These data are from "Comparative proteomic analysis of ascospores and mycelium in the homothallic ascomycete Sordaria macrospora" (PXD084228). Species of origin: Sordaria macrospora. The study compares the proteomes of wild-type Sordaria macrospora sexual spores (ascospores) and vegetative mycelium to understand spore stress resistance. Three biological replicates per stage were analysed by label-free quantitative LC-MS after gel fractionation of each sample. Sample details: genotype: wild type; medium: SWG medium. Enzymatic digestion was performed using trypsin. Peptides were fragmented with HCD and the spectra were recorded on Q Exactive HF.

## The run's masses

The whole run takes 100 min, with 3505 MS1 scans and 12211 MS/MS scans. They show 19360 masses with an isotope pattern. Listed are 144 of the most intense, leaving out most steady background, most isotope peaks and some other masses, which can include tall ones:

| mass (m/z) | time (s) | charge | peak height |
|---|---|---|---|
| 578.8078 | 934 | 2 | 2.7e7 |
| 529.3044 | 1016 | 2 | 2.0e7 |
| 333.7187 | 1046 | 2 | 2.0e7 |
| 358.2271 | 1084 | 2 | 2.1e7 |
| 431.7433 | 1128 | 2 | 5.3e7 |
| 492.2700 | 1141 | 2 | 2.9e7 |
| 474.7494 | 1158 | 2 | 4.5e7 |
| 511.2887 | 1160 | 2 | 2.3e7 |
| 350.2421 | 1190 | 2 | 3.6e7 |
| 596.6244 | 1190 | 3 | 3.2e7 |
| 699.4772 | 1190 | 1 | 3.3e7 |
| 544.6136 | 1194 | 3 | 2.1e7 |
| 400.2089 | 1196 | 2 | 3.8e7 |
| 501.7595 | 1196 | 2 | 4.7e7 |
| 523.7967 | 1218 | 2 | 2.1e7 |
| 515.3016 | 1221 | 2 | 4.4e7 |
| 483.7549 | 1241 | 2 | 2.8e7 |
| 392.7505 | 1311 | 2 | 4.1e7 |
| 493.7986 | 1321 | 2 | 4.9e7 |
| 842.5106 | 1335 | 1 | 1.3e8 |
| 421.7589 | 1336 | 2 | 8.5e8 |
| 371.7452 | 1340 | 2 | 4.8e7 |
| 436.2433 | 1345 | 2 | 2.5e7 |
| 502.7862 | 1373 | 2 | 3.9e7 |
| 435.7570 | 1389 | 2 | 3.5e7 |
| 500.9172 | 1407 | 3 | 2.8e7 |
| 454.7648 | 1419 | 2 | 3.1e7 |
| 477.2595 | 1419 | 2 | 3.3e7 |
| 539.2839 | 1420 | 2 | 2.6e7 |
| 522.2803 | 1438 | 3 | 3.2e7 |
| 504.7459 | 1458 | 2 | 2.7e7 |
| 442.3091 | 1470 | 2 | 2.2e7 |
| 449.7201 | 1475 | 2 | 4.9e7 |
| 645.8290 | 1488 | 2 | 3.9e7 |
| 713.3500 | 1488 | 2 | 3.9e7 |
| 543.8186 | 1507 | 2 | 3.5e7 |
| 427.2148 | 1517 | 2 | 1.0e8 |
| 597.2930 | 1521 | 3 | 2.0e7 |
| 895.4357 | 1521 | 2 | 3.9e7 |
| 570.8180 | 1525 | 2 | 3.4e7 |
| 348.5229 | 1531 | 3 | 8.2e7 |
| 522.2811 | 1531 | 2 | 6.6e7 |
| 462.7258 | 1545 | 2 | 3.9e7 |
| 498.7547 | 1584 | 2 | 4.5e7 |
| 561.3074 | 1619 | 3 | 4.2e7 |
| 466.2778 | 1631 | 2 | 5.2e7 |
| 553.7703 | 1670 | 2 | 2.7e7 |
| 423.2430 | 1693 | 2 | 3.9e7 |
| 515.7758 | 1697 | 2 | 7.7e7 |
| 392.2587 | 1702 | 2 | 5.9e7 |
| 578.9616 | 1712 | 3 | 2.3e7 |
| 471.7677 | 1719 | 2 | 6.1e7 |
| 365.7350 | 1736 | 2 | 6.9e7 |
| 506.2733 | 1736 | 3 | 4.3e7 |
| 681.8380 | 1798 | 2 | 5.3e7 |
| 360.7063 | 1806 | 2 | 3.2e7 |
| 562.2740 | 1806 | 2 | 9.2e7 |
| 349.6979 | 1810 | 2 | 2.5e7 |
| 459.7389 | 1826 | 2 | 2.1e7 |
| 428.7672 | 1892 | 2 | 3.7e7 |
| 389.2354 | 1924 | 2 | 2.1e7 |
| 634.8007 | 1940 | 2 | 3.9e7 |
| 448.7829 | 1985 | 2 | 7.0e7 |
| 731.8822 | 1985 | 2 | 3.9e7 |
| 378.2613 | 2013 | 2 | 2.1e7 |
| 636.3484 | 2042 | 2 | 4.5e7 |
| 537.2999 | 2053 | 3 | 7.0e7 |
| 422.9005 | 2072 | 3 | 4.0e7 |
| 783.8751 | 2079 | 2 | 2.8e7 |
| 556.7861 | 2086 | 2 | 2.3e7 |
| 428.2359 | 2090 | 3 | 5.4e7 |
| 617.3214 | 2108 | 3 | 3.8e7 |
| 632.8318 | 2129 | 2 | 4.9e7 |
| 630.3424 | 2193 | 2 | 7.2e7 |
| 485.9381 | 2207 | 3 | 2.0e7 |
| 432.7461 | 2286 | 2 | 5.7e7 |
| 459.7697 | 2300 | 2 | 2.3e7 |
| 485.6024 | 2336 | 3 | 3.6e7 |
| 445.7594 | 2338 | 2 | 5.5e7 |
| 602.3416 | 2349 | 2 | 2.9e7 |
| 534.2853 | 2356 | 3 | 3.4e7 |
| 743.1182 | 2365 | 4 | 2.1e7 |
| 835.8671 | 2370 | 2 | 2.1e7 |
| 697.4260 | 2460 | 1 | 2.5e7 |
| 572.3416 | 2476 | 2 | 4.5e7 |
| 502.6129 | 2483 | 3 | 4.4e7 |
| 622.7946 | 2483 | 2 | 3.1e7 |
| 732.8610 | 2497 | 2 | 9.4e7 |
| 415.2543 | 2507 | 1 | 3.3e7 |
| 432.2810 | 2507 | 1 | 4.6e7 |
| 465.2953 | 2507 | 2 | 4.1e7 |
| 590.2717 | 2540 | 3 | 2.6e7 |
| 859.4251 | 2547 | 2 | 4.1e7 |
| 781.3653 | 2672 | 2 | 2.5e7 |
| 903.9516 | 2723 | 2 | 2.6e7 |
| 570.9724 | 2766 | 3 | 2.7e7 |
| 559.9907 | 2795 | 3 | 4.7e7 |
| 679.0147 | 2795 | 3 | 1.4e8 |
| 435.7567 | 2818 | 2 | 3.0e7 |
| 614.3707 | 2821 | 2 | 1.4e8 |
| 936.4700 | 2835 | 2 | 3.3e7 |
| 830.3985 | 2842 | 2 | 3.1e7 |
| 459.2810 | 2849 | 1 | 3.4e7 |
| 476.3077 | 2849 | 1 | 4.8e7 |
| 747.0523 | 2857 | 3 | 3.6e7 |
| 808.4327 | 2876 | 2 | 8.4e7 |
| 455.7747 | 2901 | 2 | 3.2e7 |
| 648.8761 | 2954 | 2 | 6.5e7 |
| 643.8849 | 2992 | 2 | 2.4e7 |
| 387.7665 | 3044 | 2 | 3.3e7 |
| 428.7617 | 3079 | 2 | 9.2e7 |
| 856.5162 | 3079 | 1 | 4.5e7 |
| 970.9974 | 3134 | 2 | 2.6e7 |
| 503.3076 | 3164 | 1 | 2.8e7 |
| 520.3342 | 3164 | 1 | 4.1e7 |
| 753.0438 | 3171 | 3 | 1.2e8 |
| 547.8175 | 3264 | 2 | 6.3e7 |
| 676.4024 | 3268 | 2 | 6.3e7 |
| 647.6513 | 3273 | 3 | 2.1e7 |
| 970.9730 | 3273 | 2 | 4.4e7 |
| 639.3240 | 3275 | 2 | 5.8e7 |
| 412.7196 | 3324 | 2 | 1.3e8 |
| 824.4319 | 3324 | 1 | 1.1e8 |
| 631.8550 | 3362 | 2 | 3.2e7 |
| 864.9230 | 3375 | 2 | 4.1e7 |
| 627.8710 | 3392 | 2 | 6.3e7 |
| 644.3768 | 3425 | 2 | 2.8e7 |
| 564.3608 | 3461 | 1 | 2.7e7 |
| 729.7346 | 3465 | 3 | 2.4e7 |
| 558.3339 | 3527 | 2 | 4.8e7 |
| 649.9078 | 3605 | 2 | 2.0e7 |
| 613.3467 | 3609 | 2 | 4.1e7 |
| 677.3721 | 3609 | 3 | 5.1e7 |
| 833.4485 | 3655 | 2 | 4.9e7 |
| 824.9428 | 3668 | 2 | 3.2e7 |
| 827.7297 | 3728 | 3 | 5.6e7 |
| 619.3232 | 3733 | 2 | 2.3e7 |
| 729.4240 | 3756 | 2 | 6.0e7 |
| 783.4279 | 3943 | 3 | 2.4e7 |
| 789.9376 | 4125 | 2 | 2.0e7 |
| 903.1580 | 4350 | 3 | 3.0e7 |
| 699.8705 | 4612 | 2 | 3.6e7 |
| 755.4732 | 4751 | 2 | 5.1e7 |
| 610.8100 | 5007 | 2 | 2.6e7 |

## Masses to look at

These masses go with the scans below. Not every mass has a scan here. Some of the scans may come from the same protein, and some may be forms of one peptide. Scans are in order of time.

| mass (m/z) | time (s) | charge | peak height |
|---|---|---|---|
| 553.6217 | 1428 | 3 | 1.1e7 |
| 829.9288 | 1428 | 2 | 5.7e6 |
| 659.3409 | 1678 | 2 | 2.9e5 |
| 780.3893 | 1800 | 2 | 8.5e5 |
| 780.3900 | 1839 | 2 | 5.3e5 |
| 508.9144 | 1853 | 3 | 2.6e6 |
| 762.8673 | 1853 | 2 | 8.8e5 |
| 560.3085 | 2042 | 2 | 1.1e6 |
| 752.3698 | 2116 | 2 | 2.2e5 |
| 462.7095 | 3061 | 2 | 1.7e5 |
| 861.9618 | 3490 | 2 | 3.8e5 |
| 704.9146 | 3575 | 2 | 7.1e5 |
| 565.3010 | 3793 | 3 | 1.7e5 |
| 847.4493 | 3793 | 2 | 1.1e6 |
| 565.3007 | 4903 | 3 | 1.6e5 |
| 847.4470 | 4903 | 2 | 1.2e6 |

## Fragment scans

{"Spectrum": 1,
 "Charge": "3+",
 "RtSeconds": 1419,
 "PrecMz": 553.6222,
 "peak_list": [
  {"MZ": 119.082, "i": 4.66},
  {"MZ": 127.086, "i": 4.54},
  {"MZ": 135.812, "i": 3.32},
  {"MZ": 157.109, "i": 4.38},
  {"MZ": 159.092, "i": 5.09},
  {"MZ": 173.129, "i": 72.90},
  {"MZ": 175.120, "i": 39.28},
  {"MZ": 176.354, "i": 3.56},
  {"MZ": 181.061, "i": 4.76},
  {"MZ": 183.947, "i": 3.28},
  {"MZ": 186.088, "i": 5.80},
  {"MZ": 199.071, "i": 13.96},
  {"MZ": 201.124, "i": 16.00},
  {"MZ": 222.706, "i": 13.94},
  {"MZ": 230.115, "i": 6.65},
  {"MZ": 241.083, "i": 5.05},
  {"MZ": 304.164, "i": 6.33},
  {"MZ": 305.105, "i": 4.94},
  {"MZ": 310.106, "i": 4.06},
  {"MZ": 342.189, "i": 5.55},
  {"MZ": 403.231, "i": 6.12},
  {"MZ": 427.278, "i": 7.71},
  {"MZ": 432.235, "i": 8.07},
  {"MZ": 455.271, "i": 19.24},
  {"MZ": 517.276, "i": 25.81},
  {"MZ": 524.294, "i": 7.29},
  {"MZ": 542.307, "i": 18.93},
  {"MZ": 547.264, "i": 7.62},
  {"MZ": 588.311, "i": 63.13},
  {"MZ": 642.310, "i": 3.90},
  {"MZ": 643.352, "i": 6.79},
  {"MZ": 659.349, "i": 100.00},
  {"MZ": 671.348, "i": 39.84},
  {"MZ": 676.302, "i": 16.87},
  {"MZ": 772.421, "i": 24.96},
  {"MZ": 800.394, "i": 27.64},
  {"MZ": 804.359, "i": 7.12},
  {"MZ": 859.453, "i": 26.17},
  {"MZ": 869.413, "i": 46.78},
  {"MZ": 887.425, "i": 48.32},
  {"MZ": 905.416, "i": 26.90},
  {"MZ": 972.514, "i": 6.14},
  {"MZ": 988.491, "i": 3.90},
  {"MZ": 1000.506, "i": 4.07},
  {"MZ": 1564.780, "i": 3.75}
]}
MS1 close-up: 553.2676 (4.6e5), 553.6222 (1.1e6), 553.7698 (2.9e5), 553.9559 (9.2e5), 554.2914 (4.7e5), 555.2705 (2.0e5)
Annotated peaks:
  157.109 y1-H2O
  173.129 internal-LS-CO
  175.120 y1
  186.088 internal-AN
  201.124 internal-LS
  304.164 y2
  342.189 b3
  403.231 y3
  427.278 a4
  455.271 b4
  517.276 y4
  524.294 b5-H2O
  542.307 b5
  588.311 y5
  643.352 a6
  659.349 y6
  671.348 b6
  800.394 b7
  869.413 b8-H2O
  887.425 b8
  972.514 a9
  1000.506 b9
Peptide call: RANLSEESLAANVER
Posterior probability: 0.99

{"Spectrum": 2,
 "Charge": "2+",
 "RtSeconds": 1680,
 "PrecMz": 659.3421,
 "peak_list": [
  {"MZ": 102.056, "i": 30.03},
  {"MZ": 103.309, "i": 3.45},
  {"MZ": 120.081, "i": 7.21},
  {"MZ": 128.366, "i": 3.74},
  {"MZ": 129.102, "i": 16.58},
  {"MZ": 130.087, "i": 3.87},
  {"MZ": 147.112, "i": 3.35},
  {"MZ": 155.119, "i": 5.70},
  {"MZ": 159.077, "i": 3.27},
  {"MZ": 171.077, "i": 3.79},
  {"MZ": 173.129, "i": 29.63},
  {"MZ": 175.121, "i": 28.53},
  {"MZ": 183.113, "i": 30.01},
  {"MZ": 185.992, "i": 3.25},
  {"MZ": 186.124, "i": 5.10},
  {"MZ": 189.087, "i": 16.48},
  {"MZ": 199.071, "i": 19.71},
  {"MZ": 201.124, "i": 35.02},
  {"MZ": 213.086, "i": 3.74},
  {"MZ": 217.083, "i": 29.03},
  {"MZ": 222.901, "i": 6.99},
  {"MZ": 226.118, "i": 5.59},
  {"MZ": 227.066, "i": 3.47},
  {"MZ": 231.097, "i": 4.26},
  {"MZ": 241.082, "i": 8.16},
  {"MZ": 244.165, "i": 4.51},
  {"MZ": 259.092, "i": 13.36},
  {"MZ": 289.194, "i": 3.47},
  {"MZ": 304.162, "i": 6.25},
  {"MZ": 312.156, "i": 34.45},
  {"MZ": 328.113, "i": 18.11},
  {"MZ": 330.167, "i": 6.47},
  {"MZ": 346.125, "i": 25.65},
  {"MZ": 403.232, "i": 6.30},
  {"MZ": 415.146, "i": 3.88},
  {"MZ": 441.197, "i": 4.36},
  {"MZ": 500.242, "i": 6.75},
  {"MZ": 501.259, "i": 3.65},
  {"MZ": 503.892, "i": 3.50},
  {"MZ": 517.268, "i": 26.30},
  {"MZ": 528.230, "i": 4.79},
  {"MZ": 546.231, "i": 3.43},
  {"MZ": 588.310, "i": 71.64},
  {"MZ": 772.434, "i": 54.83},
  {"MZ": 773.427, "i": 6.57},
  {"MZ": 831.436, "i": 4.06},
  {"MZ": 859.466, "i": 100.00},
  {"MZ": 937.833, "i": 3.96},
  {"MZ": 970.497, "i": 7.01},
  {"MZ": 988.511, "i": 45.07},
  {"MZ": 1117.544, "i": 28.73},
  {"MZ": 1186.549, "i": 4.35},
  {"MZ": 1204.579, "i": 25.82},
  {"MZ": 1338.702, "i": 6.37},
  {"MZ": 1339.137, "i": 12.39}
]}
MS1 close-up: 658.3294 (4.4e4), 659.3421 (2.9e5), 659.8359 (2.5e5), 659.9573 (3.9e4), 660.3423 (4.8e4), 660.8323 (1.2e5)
Compared with scan 1, this peptide measures about 341.18 Da lighter. Recurring here: scan 1's y1, y2, y3, y4 and y5. Moved by the same mass: that scan's b6 to 330.167 (b3 here).
Annotated peaks:
  102.056 E immonium
  173.129 a2
  175.121 y1
  183.113 b2-H2O
  189.087 internal-SE-CO
  199.071 internal-SE-H2O
  201.124 b2
  217.083 internal-SE
  231.097 internal-EE-CO
  241.082 internal-EE-H2O
  259.092 internal-EE
  304.162 y2
  312.156 b3-H2O
  328.113 internal-SEE-H2O
  330.167 b3
  346.125 internal-SEE
  403.232 y3
  441.197 b4-H2O
  500.242 y4-NH3
  517.268 y4
  528.230 b5-H2O
  588.310 y5
  772.434 y7
  859.466 y8
  970.497 y9-H2O
  988.511 y9
  1117.544 y10
  1204.579 y11
Peptide call: LSEESLAANVER
Posterior probability: 0.99

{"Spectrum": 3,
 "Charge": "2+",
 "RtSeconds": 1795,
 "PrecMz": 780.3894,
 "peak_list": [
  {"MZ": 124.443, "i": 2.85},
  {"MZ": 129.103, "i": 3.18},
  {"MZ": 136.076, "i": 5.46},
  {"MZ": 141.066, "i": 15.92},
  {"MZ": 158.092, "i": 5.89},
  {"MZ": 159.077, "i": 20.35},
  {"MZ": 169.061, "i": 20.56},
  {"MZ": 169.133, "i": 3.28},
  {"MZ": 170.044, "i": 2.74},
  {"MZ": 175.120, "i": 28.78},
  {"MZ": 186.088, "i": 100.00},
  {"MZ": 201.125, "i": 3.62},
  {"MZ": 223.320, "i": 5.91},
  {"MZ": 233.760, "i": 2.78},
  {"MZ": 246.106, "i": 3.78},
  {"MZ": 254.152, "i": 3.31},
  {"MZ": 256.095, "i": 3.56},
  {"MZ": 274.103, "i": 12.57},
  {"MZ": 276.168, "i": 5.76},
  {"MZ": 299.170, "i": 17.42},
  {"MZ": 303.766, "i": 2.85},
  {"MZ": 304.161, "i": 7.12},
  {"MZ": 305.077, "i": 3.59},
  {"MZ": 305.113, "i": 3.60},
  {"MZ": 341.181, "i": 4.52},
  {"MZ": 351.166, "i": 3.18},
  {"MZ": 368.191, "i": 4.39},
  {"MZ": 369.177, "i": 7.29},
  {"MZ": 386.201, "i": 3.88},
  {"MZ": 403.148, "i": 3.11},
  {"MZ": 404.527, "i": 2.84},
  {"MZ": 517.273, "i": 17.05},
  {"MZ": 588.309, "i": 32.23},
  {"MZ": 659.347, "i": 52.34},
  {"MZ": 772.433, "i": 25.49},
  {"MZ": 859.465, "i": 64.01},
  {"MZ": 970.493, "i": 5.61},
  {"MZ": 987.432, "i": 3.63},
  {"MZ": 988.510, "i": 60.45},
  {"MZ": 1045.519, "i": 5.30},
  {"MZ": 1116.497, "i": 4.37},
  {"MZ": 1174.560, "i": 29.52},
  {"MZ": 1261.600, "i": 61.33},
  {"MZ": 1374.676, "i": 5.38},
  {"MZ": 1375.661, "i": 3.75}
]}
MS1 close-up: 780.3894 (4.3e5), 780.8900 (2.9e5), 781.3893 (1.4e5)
Compared with scan 1, the neutral mass is about 99.08 Da lighter. The peaks in common include scan 1's y1, y2, y4, y5 and y6.
Annotated peaks:
  158.092 a2
  169.061 b2-NH3
  175.120 y1
  186.088 b2
  201.125 internal-LS
  246.106 internal-SE[Carbamidomethyl]-CO
  256.095 internal-SE[Carbamidomethyl]-H2O
  274.103 internal-SE[Carbamidomethyl]
  299.170 b3
  304.161 y2
  368.191 b4-H2O
  369.177 b4-NH3
  386.201 b4
  403.148 internal-SE[Carbamidomethyl]E
  517.273 y4
  588.309 y5
  659.347 y6
  772.433 y7
  859.465 y8
  970.493 y9-H2O
  988.510 y9
  1174.560 y10
  1261.600 y11
  1374.676 y12
Peptide call: ANLSE[Carbamidomethyl]ESLAANVER
Posterior probability: 0.75
Other contenders: another sequence or form - 0.25

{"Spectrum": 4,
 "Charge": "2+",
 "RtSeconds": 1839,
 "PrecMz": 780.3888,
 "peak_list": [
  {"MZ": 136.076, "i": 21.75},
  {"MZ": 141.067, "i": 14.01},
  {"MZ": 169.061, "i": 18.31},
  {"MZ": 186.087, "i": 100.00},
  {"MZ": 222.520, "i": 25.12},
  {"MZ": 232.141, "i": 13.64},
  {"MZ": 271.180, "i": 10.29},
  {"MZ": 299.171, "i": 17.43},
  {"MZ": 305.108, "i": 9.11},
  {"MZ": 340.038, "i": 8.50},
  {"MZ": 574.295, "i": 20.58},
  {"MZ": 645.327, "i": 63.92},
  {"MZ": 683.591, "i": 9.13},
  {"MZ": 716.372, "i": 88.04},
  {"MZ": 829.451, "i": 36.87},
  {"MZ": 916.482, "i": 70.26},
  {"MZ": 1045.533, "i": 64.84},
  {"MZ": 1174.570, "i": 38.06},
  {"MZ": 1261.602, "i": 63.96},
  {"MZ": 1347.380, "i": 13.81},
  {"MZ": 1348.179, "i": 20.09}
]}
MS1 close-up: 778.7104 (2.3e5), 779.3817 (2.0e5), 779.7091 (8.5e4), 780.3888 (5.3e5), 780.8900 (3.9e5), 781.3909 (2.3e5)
Annotated peaks:
  169.061 b2-NH3
  186.087 b2
  299.171 b3
  574.295 y4
  645.327 y5
  716.372 y6
  829.451 y7
  916.482 y8
  1045.533 y9
  1174.570 y10
  1261.602 y11
Peptide call: ANLSEESLAANVE[Carbamidomethyl]R
Posterior probability: 0.40
Other contenders: another sequence or form - 0.60

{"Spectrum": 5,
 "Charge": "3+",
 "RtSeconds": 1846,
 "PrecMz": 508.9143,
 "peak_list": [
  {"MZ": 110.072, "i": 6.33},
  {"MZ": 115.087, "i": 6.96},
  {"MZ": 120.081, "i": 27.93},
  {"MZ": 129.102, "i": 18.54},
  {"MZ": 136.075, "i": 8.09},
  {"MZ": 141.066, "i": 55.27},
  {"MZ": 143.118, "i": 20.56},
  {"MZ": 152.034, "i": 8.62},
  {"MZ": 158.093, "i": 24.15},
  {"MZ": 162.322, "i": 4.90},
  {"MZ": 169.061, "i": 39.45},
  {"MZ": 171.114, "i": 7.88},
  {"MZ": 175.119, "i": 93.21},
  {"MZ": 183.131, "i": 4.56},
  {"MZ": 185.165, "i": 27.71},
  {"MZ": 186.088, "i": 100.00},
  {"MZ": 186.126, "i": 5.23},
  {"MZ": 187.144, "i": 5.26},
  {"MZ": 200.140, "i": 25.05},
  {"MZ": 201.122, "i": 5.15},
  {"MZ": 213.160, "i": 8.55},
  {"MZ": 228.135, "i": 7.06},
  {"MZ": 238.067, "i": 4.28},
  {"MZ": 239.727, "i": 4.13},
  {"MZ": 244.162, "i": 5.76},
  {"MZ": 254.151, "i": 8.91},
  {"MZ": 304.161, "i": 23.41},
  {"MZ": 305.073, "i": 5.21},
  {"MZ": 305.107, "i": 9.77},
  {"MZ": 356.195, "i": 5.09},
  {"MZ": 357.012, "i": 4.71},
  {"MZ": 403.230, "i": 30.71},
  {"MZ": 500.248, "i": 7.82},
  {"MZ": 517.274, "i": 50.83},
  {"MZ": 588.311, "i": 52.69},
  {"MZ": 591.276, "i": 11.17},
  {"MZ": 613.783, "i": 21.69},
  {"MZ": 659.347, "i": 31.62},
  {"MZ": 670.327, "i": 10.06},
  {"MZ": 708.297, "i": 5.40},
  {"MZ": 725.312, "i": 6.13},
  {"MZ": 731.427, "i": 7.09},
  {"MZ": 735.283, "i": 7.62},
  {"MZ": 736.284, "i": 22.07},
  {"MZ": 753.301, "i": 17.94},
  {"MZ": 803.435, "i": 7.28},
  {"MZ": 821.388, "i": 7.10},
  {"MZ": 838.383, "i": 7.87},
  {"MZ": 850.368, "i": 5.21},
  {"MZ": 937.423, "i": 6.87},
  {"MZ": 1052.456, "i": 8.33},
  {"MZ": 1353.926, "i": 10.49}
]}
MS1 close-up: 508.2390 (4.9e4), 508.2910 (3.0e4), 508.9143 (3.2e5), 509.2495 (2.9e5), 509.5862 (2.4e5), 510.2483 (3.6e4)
Relative to scan 1, this peptide measures about 134.12 Da lighter. Recurring here: scan 1's y1, y2, y3, y4, y5 and y6. Moved by the same mass: that scan's b8 to 753.301 (b7 here).
Annotated peaks:
  158.093 a2
  169.061 b2-NH3
  175.119 y1
  186.088 b2
  200.140 internal-NL-CO
  201.122 internal-LS
  228.135 internal-NL
  304.161 y2
  356.195 internal-AANV
  403.230 y3
  500.248 y4-NH3
  517.274 y4
  588.311 y5
  613.783 y11++
  659.347 y6
  670.327 y12++
  725.312 a7
  735.283 b7-H2O
  736.284 b7-NH3
  753.301 b7
  937.423 b9
Peptide call: ANLSEESLAANVER plus a sodium ion in place of a proton (+21.982 Da), site not determined
Posterior probability: 0.90

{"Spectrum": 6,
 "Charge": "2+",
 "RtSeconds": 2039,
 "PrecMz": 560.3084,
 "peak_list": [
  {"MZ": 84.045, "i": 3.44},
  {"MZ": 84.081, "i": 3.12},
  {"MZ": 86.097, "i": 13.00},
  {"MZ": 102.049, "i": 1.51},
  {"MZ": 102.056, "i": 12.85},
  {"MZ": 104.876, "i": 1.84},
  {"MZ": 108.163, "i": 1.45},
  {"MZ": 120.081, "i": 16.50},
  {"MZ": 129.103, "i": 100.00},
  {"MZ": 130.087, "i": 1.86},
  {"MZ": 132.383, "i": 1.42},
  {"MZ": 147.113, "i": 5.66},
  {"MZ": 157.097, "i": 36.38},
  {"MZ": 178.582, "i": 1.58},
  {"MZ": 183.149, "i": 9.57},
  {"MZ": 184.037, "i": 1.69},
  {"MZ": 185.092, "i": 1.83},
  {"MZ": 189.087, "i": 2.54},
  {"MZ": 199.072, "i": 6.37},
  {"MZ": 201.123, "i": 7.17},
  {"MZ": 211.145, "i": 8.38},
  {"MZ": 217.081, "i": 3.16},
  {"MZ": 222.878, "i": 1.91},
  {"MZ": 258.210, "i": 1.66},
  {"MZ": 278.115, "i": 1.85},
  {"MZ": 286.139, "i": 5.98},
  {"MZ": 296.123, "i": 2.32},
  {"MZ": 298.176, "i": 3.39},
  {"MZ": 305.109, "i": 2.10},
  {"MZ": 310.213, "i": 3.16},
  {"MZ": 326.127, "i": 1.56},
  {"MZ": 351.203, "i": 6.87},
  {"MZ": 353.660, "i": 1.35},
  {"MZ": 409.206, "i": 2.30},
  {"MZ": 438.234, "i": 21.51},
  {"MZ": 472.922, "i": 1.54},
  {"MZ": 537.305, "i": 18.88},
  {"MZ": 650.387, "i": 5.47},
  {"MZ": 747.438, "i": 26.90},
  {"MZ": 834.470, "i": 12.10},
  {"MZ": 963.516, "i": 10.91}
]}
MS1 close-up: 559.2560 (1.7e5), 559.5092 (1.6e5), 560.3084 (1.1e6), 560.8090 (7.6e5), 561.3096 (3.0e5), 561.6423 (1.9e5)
Annotated peaks:
  84.045 E-H2O immonium
  84.081 K-NH3 immonium
  86.097 L/I immonium
  102.056 E immonium
  120.081 F immonium
  129.103 a2
  130.087 y1-NH3
  147.113 y1
  157.097 b2
  183.149 internal-PI-CO
  185.092 internal-SP
  189.087 internal-ES-CO
  199.072 internal-ES-H2O
  211.145 internal-PI
  217.081 internal-ES
  286.139 b3
  298.176 internal-SPI
  310.213 internal-PIV
  351.203 y3
  438.234 y4
  537.305 y5
  650.387 y6
  747.438 y7
  834.470 y8
  963.516 y9
Peptide call: GVESPIVSGFK
Posterior probability: 0.99

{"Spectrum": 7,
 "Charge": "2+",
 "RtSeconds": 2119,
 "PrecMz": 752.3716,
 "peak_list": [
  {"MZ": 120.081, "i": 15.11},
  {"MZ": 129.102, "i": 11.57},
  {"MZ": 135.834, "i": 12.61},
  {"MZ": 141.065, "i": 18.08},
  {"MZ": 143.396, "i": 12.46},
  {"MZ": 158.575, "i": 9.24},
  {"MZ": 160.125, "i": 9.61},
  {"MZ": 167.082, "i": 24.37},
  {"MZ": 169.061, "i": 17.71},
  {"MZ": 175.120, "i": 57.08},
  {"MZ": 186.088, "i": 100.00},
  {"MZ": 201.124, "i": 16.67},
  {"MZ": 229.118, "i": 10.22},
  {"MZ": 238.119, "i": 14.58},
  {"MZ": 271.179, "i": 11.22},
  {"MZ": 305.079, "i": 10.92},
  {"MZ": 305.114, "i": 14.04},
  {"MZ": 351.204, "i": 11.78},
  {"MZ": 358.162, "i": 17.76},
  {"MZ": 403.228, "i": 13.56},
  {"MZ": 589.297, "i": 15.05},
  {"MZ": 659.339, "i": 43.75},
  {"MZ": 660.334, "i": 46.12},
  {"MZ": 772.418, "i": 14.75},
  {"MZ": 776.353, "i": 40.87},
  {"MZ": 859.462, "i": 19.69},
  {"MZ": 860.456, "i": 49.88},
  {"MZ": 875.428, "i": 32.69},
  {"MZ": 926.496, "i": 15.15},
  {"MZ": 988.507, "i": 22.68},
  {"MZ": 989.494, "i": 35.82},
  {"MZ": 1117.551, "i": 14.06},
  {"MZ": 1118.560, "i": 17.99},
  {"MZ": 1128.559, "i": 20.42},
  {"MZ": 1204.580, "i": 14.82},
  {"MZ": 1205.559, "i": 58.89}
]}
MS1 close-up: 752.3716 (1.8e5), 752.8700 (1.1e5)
Relative to scan 5, the neutral mass is about 20.99 Da lighter. Recurring here: scan 5's b2, y1 and y3.
Annotated peaks:
  169.061 b2-NH3
  175.120 y1
  186.088 b2
  201.124 internal-LS
  229.118 internal-VE
  271.179 a3
  403.228 y3
  589.297 y5
  660.334 y6
  860.456 y8
  989.494 y9
  1205.559 y11
Peptide call: ANLSEESLAAN[Deamidated]VER
Posterior probability: 0.98

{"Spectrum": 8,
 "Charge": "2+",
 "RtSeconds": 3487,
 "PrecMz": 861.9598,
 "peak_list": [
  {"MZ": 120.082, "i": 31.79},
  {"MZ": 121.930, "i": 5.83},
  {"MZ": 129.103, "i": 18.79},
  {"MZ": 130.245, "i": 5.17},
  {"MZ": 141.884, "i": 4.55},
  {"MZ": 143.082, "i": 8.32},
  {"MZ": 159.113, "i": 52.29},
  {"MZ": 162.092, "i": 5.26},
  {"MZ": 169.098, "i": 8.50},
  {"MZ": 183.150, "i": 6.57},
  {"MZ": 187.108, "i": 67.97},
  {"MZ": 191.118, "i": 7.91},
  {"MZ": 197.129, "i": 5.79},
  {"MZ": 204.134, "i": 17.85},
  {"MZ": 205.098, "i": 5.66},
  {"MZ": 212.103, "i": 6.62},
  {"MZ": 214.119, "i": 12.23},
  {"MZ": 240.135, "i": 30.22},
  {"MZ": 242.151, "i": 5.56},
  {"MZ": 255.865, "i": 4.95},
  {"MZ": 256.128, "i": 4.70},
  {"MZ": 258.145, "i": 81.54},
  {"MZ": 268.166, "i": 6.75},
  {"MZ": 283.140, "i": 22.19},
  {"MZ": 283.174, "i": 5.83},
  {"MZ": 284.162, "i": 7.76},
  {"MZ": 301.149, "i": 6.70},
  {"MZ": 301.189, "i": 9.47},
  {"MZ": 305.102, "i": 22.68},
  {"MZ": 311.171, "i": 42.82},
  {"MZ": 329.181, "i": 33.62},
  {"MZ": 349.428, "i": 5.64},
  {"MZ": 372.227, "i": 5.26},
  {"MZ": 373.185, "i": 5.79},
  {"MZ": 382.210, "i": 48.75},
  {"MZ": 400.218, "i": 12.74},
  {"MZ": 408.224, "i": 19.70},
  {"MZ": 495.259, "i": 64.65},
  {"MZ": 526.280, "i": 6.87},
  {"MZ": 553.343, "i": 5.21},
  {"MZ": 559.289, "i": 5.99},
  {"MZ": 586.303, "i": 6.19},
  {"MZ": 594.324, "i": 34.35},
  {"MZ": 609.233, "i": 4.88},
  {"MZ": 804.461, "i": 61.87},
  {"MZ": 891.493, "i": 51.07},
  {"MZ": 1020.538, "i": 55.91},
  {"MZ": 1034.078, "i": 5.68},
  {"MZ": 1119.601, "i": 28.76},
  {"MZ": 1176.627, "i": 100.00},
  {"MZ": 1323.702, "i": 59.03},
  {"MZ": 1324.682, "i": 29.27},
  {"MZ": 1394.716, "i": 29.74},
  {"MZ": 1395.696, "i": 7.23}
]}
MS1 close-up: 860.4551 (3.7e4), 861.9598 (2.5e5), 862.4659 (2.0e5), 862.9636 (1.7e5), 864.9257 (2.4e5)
Annotated peaks: none made
Peptide call: unassigned

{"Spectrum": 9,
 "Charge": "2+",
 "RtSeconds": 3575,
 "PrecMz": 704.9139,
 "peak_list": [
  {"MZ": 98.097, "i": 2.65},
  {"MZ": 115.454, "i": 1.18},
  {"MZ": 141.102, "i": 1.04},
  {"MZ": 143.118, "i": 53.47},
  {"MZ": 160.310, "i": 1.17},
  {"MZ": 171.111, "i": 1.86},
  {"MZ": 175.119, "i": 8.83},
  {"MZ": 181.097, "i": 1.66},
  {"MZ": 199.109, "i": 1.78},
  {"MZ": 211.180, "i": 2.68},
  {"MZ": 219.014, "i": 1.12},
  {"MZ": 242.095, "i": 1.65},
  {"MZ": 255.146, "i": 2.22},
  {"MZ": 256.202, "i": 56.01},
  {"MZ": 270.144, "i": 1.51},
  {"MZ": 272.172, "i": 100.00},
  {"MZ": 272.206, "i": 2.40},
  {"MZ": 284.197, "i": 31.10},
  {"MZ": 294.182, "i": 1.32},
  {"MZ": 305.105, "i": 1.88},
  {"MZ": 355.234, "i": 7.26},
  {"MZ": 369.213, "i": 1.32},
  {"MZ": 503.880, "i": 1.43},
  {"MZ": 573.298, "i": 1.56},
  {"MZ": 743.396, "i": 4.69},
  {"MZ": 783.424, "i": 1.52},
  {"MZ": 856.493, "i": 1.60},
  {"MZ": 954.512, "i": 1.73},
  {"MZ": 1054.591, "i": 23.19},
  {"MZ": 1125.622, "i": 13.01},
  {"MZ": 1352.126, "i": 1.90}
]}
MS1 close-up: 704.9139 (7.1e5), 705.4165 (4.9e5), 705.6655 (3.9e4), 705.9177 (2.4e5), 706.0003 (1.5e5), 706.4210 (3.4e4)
Annotated peaks:
  143.118 a1
  171.111 b1
  175.119 y1
  181.097 internal-PT-H2O
  199.109 internal-PT
  255.146 y2-NH3
  256.202 a2
  270.144 internal-APT
  272.172 y2
  284.197 b2
  355.234 b3
  369.213 internal-PTIG
  573.298 y5
  743.396 y7
  856.493 y8
  1054.591 y10
  1125.622 y11
Peptide call: [Carbamidomethyl]-LLAPTIGISVDPR
Posterior probability: 0.85
Other contenders: another sequence or form - 0.15

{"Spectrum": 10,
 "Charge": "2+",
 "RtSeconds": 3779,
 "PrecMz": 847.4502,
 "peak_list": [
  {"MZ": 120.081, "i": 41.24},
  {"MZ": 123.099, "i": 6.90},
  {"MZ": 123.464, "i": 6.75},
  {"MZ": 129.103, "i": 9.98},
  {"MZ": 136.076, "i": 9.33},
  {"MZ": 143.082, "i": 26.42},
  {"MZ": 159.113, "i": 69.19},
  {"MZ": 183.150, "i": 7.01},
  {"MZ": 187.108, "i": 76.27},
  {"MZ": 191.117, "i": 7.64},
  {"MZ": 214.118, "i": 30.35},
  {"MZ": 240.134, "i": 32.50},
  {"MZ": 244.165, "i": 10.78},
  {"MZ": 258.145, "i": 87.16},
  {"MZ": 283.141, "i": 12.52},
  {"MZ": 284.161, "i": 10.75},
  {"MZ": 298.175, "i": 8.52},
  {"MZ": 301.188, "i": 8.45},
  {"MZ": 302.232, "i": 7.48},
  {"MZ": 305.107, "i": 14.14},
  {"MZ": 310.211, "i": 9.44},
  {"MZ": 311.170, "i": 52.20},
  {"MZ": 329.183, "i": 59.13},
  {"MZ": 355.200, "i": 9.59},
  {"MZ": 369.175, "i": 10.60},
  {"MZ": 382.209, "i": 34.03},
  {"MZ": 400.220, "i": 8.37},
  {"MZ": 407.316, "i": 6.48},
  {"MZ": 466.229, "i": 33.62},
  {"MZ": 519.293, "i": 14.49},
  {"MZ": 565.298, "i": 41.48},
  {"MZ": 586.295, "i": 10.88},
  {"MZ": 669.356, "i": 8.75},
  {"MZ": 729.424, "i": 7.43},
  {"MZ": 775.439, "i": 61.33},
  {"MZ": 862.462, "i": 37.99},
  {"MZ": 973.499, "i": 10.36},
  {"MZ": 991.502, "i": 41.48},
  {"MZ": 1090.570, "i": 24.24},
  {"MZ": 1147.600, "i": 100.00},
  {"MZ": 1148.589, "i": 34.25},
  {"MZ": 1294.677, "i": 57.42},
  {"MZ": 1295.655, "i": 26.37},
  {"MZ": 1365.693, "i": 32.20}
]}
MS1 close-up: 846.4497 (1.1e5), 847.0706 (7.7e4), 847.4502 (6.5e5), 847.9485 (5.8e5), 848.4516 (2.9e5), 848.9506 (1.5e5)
Annotated peaks:
  120.081 F immonium
  129.103 y1-H2O
  143.082 internal-AA
  159.113 a2
  187.108 b2
  214.118 internal-AAA
  240.134 b3-H2O
  258.145 b3
  298.175 internal-SPI
  301.188 a4
  310.211 internal-PIV
  311.170 b4-H2O
  329.183 b4
  382.209 b5-H2O
  400.220 b5
  466.229 y4
  565.298 y5
  586.295 b7-H2O
  775.439 y7
  862.462 y8
  973.499 y9-H2O
  991.502 y9
  1090.570 y10
  1147.600 y11
  1294.677 y12
  1365.693 y13
Peptide call: SVAAAFGVESPIVS[Formyl]GFK
Posterior probability: 0.85
Other contenders: another sequence or form - 0.15

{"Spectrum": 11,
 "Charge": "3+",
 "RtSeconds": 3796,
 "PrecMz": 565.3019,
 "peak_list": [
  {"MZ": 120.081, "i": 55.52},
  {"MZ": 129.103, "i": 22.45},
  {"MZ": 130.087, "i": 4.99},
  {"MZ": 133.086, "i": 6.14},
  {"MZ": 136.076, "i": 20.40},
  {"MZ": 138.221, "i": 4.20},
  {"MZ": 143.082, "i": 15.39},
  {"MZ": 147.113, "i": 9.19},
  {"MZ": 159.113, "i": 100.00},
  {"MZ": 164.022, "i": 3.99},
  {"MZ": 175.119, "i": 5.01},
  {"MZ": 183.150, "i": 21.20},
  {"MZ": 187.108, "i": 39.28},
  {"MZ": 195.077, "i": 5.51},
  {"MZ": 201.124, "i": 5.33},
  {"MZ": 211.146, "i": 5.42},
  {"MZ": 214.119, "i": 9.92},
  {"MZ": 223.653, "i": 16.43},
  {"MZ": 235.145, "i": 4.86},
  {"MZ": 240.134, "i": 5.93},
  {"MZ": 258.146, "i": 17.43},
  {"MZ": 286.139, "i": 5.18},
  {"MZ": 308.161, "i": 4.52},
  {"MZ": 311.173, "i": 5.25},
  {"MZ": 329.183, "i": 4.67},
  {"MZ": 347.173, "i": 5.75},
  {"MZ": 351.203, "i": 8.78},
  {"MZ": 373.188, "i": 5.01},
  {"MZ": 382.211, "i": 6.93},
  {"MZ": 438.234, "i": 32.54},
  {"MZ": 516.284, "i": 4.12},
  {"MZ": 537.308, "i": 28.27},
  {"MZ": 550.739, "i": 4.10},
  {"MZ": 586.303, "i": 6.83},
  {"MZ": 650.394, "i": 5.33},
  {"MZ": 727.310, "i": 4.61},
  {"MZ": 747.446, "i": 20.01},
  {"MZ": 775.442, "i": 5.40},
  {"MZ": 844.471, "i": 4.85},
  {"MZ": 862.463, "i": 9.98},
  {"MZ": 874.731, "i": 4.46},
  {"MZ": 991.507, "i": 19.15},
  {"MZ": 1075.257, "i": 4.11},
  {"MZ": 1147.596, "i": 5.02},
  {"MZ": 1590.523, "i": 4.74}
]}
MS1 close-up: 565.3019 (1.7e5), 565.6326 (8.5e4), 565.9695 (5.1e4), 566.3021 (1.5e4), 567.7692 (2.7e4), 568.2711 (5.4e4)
Same neutral mass as scan 10, at another charge and at about the same time. A modification may sit on another residue here, which would move the fragments between the two sites. Recurring here: that scan's b2, b3, b4, y8, y9 and y11.
Annotated peaks:
  120.081 F immonium
  129.103 y1-H2O
  130.087 y1-NH3
  143.082 internal-AA
  147.113 y1
  159.113 a2
  183.150 internal-PI-CO
  187.108 b2
  211.146 internal-PI
  214.119 internal-AAA
  240.134 b3-H2O
  258.146 b3
  286.139 internal-GVE
  311.173 b4-H2O
  329.183 b4
  347.173 internal-AAFG
  351.203 y3
  382.211 b5-H2O
  438.234 y4
  537.308 y5
  586.303 b7-H2O
  650.394 y6
  747.446 y7
  844.471 y8-H2O
  862.463 y8
  991.507 y9
  1147.596 y11
Peptide call: SVAAAFGVES[Formyl]PIVSGFK
Posterior probability: 0.90

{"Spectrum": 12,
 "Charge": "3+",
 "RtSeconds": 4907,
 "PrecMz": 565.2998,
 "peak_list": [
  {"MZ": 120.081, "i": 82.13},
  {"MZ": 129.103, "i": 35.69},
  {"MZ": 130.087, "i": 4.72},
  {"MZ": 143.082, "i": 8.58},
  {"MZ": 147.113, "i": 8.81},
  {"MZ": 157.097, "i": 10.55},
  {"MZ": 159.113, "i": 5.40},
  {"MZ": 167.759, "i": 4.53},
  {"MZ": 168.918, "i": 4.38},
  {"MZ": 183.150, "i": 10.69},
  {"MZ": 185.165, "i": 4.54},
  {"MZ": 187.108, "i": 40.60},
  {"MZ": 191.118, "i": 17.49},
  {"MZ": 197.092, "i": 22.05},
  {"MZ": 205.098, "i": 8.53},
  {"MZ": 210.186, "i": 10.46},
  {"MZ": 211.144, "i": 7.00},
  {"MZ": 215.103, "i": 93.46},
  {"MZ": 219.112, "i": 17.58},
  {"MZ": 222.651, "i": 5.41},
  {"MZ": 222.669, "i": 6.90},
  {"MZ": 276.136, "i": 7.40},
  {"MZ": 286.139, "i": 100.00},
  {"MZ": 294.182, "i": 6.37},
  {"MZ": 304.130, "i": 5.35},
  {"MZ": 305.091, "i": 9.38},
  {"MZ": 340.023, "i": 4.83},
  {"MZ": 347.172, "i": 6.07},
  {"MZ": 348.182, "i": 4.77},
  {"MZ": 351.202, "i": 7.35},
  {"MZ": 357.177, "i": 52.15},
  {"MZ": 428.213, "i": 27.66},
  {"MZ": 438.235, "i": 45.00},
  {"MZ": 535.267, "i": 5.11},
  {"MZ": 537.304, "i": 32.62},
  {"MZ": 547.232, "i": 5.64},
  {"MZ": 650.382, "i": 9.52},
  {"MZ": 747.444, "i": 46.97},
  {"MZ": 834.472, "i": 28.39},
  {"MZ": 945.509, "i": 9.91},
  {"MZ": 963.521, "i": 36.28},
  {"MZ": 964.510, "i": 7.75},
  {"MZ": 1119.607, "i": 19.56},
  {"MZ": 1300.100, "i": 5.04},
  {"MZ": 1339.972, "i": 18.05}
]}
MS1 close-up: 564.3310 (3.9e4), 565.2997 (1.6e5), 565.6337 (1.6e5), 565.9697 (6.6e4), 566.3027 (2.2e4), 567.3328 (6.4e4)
The same precursor as scan 11, but 19 min later. A modification may sit on another residue here, which would move the fragments between the two sites. Shared peaks include that scan's y1, y3, y4, y5, y6 and y7.
Annotated peaks:
  120.081 F immonium
  129.103 y1-H2O
  130.087 y1-NH3
  143.082 internal-AA
  147.113 y1
  157.097 internal-GV
  183.150 internal-PI-CO
  187.108 a2
  191.118 internal-AF-CO
  197.092 b2-H2O
  205.098 internal-FG
  211.144 internal-PI
  215.103 b2
  219.112 internal-AF
  276.136 internal-AFG
  286.139 b3
  294.182 y2
  347.172 internal-AAFG
  351.202 y3
  357.177 b4
  428.213 b5
  438.235 y4
  537.304 y5
  650.382 y6
  747.444 y7
  834.472 y8
  945.509 y9-H2O
  963.521 y9
  1119.607 y11
Peptide call: [Formyl]-SVAAAFGVESPIVSGFK
Posterior probability: 0.85
Other contenders: another sequence or form - 0.15

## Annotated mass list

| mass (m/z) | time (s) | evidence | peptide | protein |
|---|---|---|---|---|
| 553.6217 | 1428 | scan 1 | RANLSEESLAANVER | 60S ribosomal protein L13 (A0A8S8ZXY5) |
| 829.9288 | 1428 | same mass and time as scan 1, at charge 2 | RANLSEESLAANVER | 60S ribosomal protein L13 (A0A8S8ZXY5) |
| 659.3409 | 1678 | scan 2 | LSEESLAANVER | 60S ribosomal protein L13 (A0A8S8ZXY5) |
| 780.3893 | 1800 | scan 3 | ANLSE[Carbamidomethyl]ESLAANVER (uncertain) | 60S ribosomal protein L13 (A0A8S8ZXY5), if the peptide is right |
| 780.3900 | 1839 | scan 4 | ANLSEESLAANVE[Carbamidomethyl]R (only a guess) | 60S ribosomal protein L13 (A0A8S8ZXY5), if the peptide is right |
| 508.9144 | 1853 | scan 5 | ANLSEESLAANVER and a sodium ion in place of a proton (+21.982 Da), position not fixed by the fragments | 60S ribosomal protein L13 (A0A8S8ZXY5) |
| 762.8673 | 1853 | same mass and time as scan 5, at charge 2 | ANLSEESLAANVER plus a sodium ion in place of a proton (+21.982 Da), site not determined | 60S ribosomal protein L13 (A0A8S8ZXY5) |
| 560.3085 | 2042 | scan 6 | GVESPIVSGFK | 60S ribosomal protein L13 (A0A8S8ZXY5) |
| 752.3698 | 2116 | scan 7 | ANLSEESLAAN[Deamidated]VER | 60S ribosomal protein L13 (A0A8S8ZXY5) |
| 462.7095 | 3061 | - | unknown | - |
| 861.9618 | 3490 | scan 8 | unknown | - |
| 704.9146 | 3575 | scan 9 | [Carbamidomethyl]-LLAPTIGISVDPR | 60S ribosomal protein L13 (A0A8S8ZXY5) |
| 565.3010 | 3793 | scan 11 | SVAAAFGVES[Formyl]PIVSGFK | 60S ribosomal protein L13 (A0A8S8ZXY5) |
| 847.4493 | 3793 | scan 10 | SVAAAFGVESPIVS[Formyl]GFK | 60S ribosomal protein L13 (A0A8S8ZXY5) |
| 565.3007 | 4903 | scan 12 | [Formyl]-SVAAAFGVESPIVSGFK | 60S ribosomal protein L13 (A0A8S8ZXY5) |
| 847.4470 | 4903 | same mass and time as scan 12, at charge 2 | [Formyl]-SVAAAFGVESPIVSGFK | 60S ribosomal protein L13 (A0A8S8ZXY5) |

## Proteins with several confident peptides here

- Scans 1, 2, 5, 6, 7, 9, 10, 11 and 12: 6 peptides of 60S ribosomal protein L13 (SMACR_12601, A0A8S8ZXY5). These scans cover residues 88-115 and 150-166 of its 214 residues. Scans 3 and 4 may belong here too.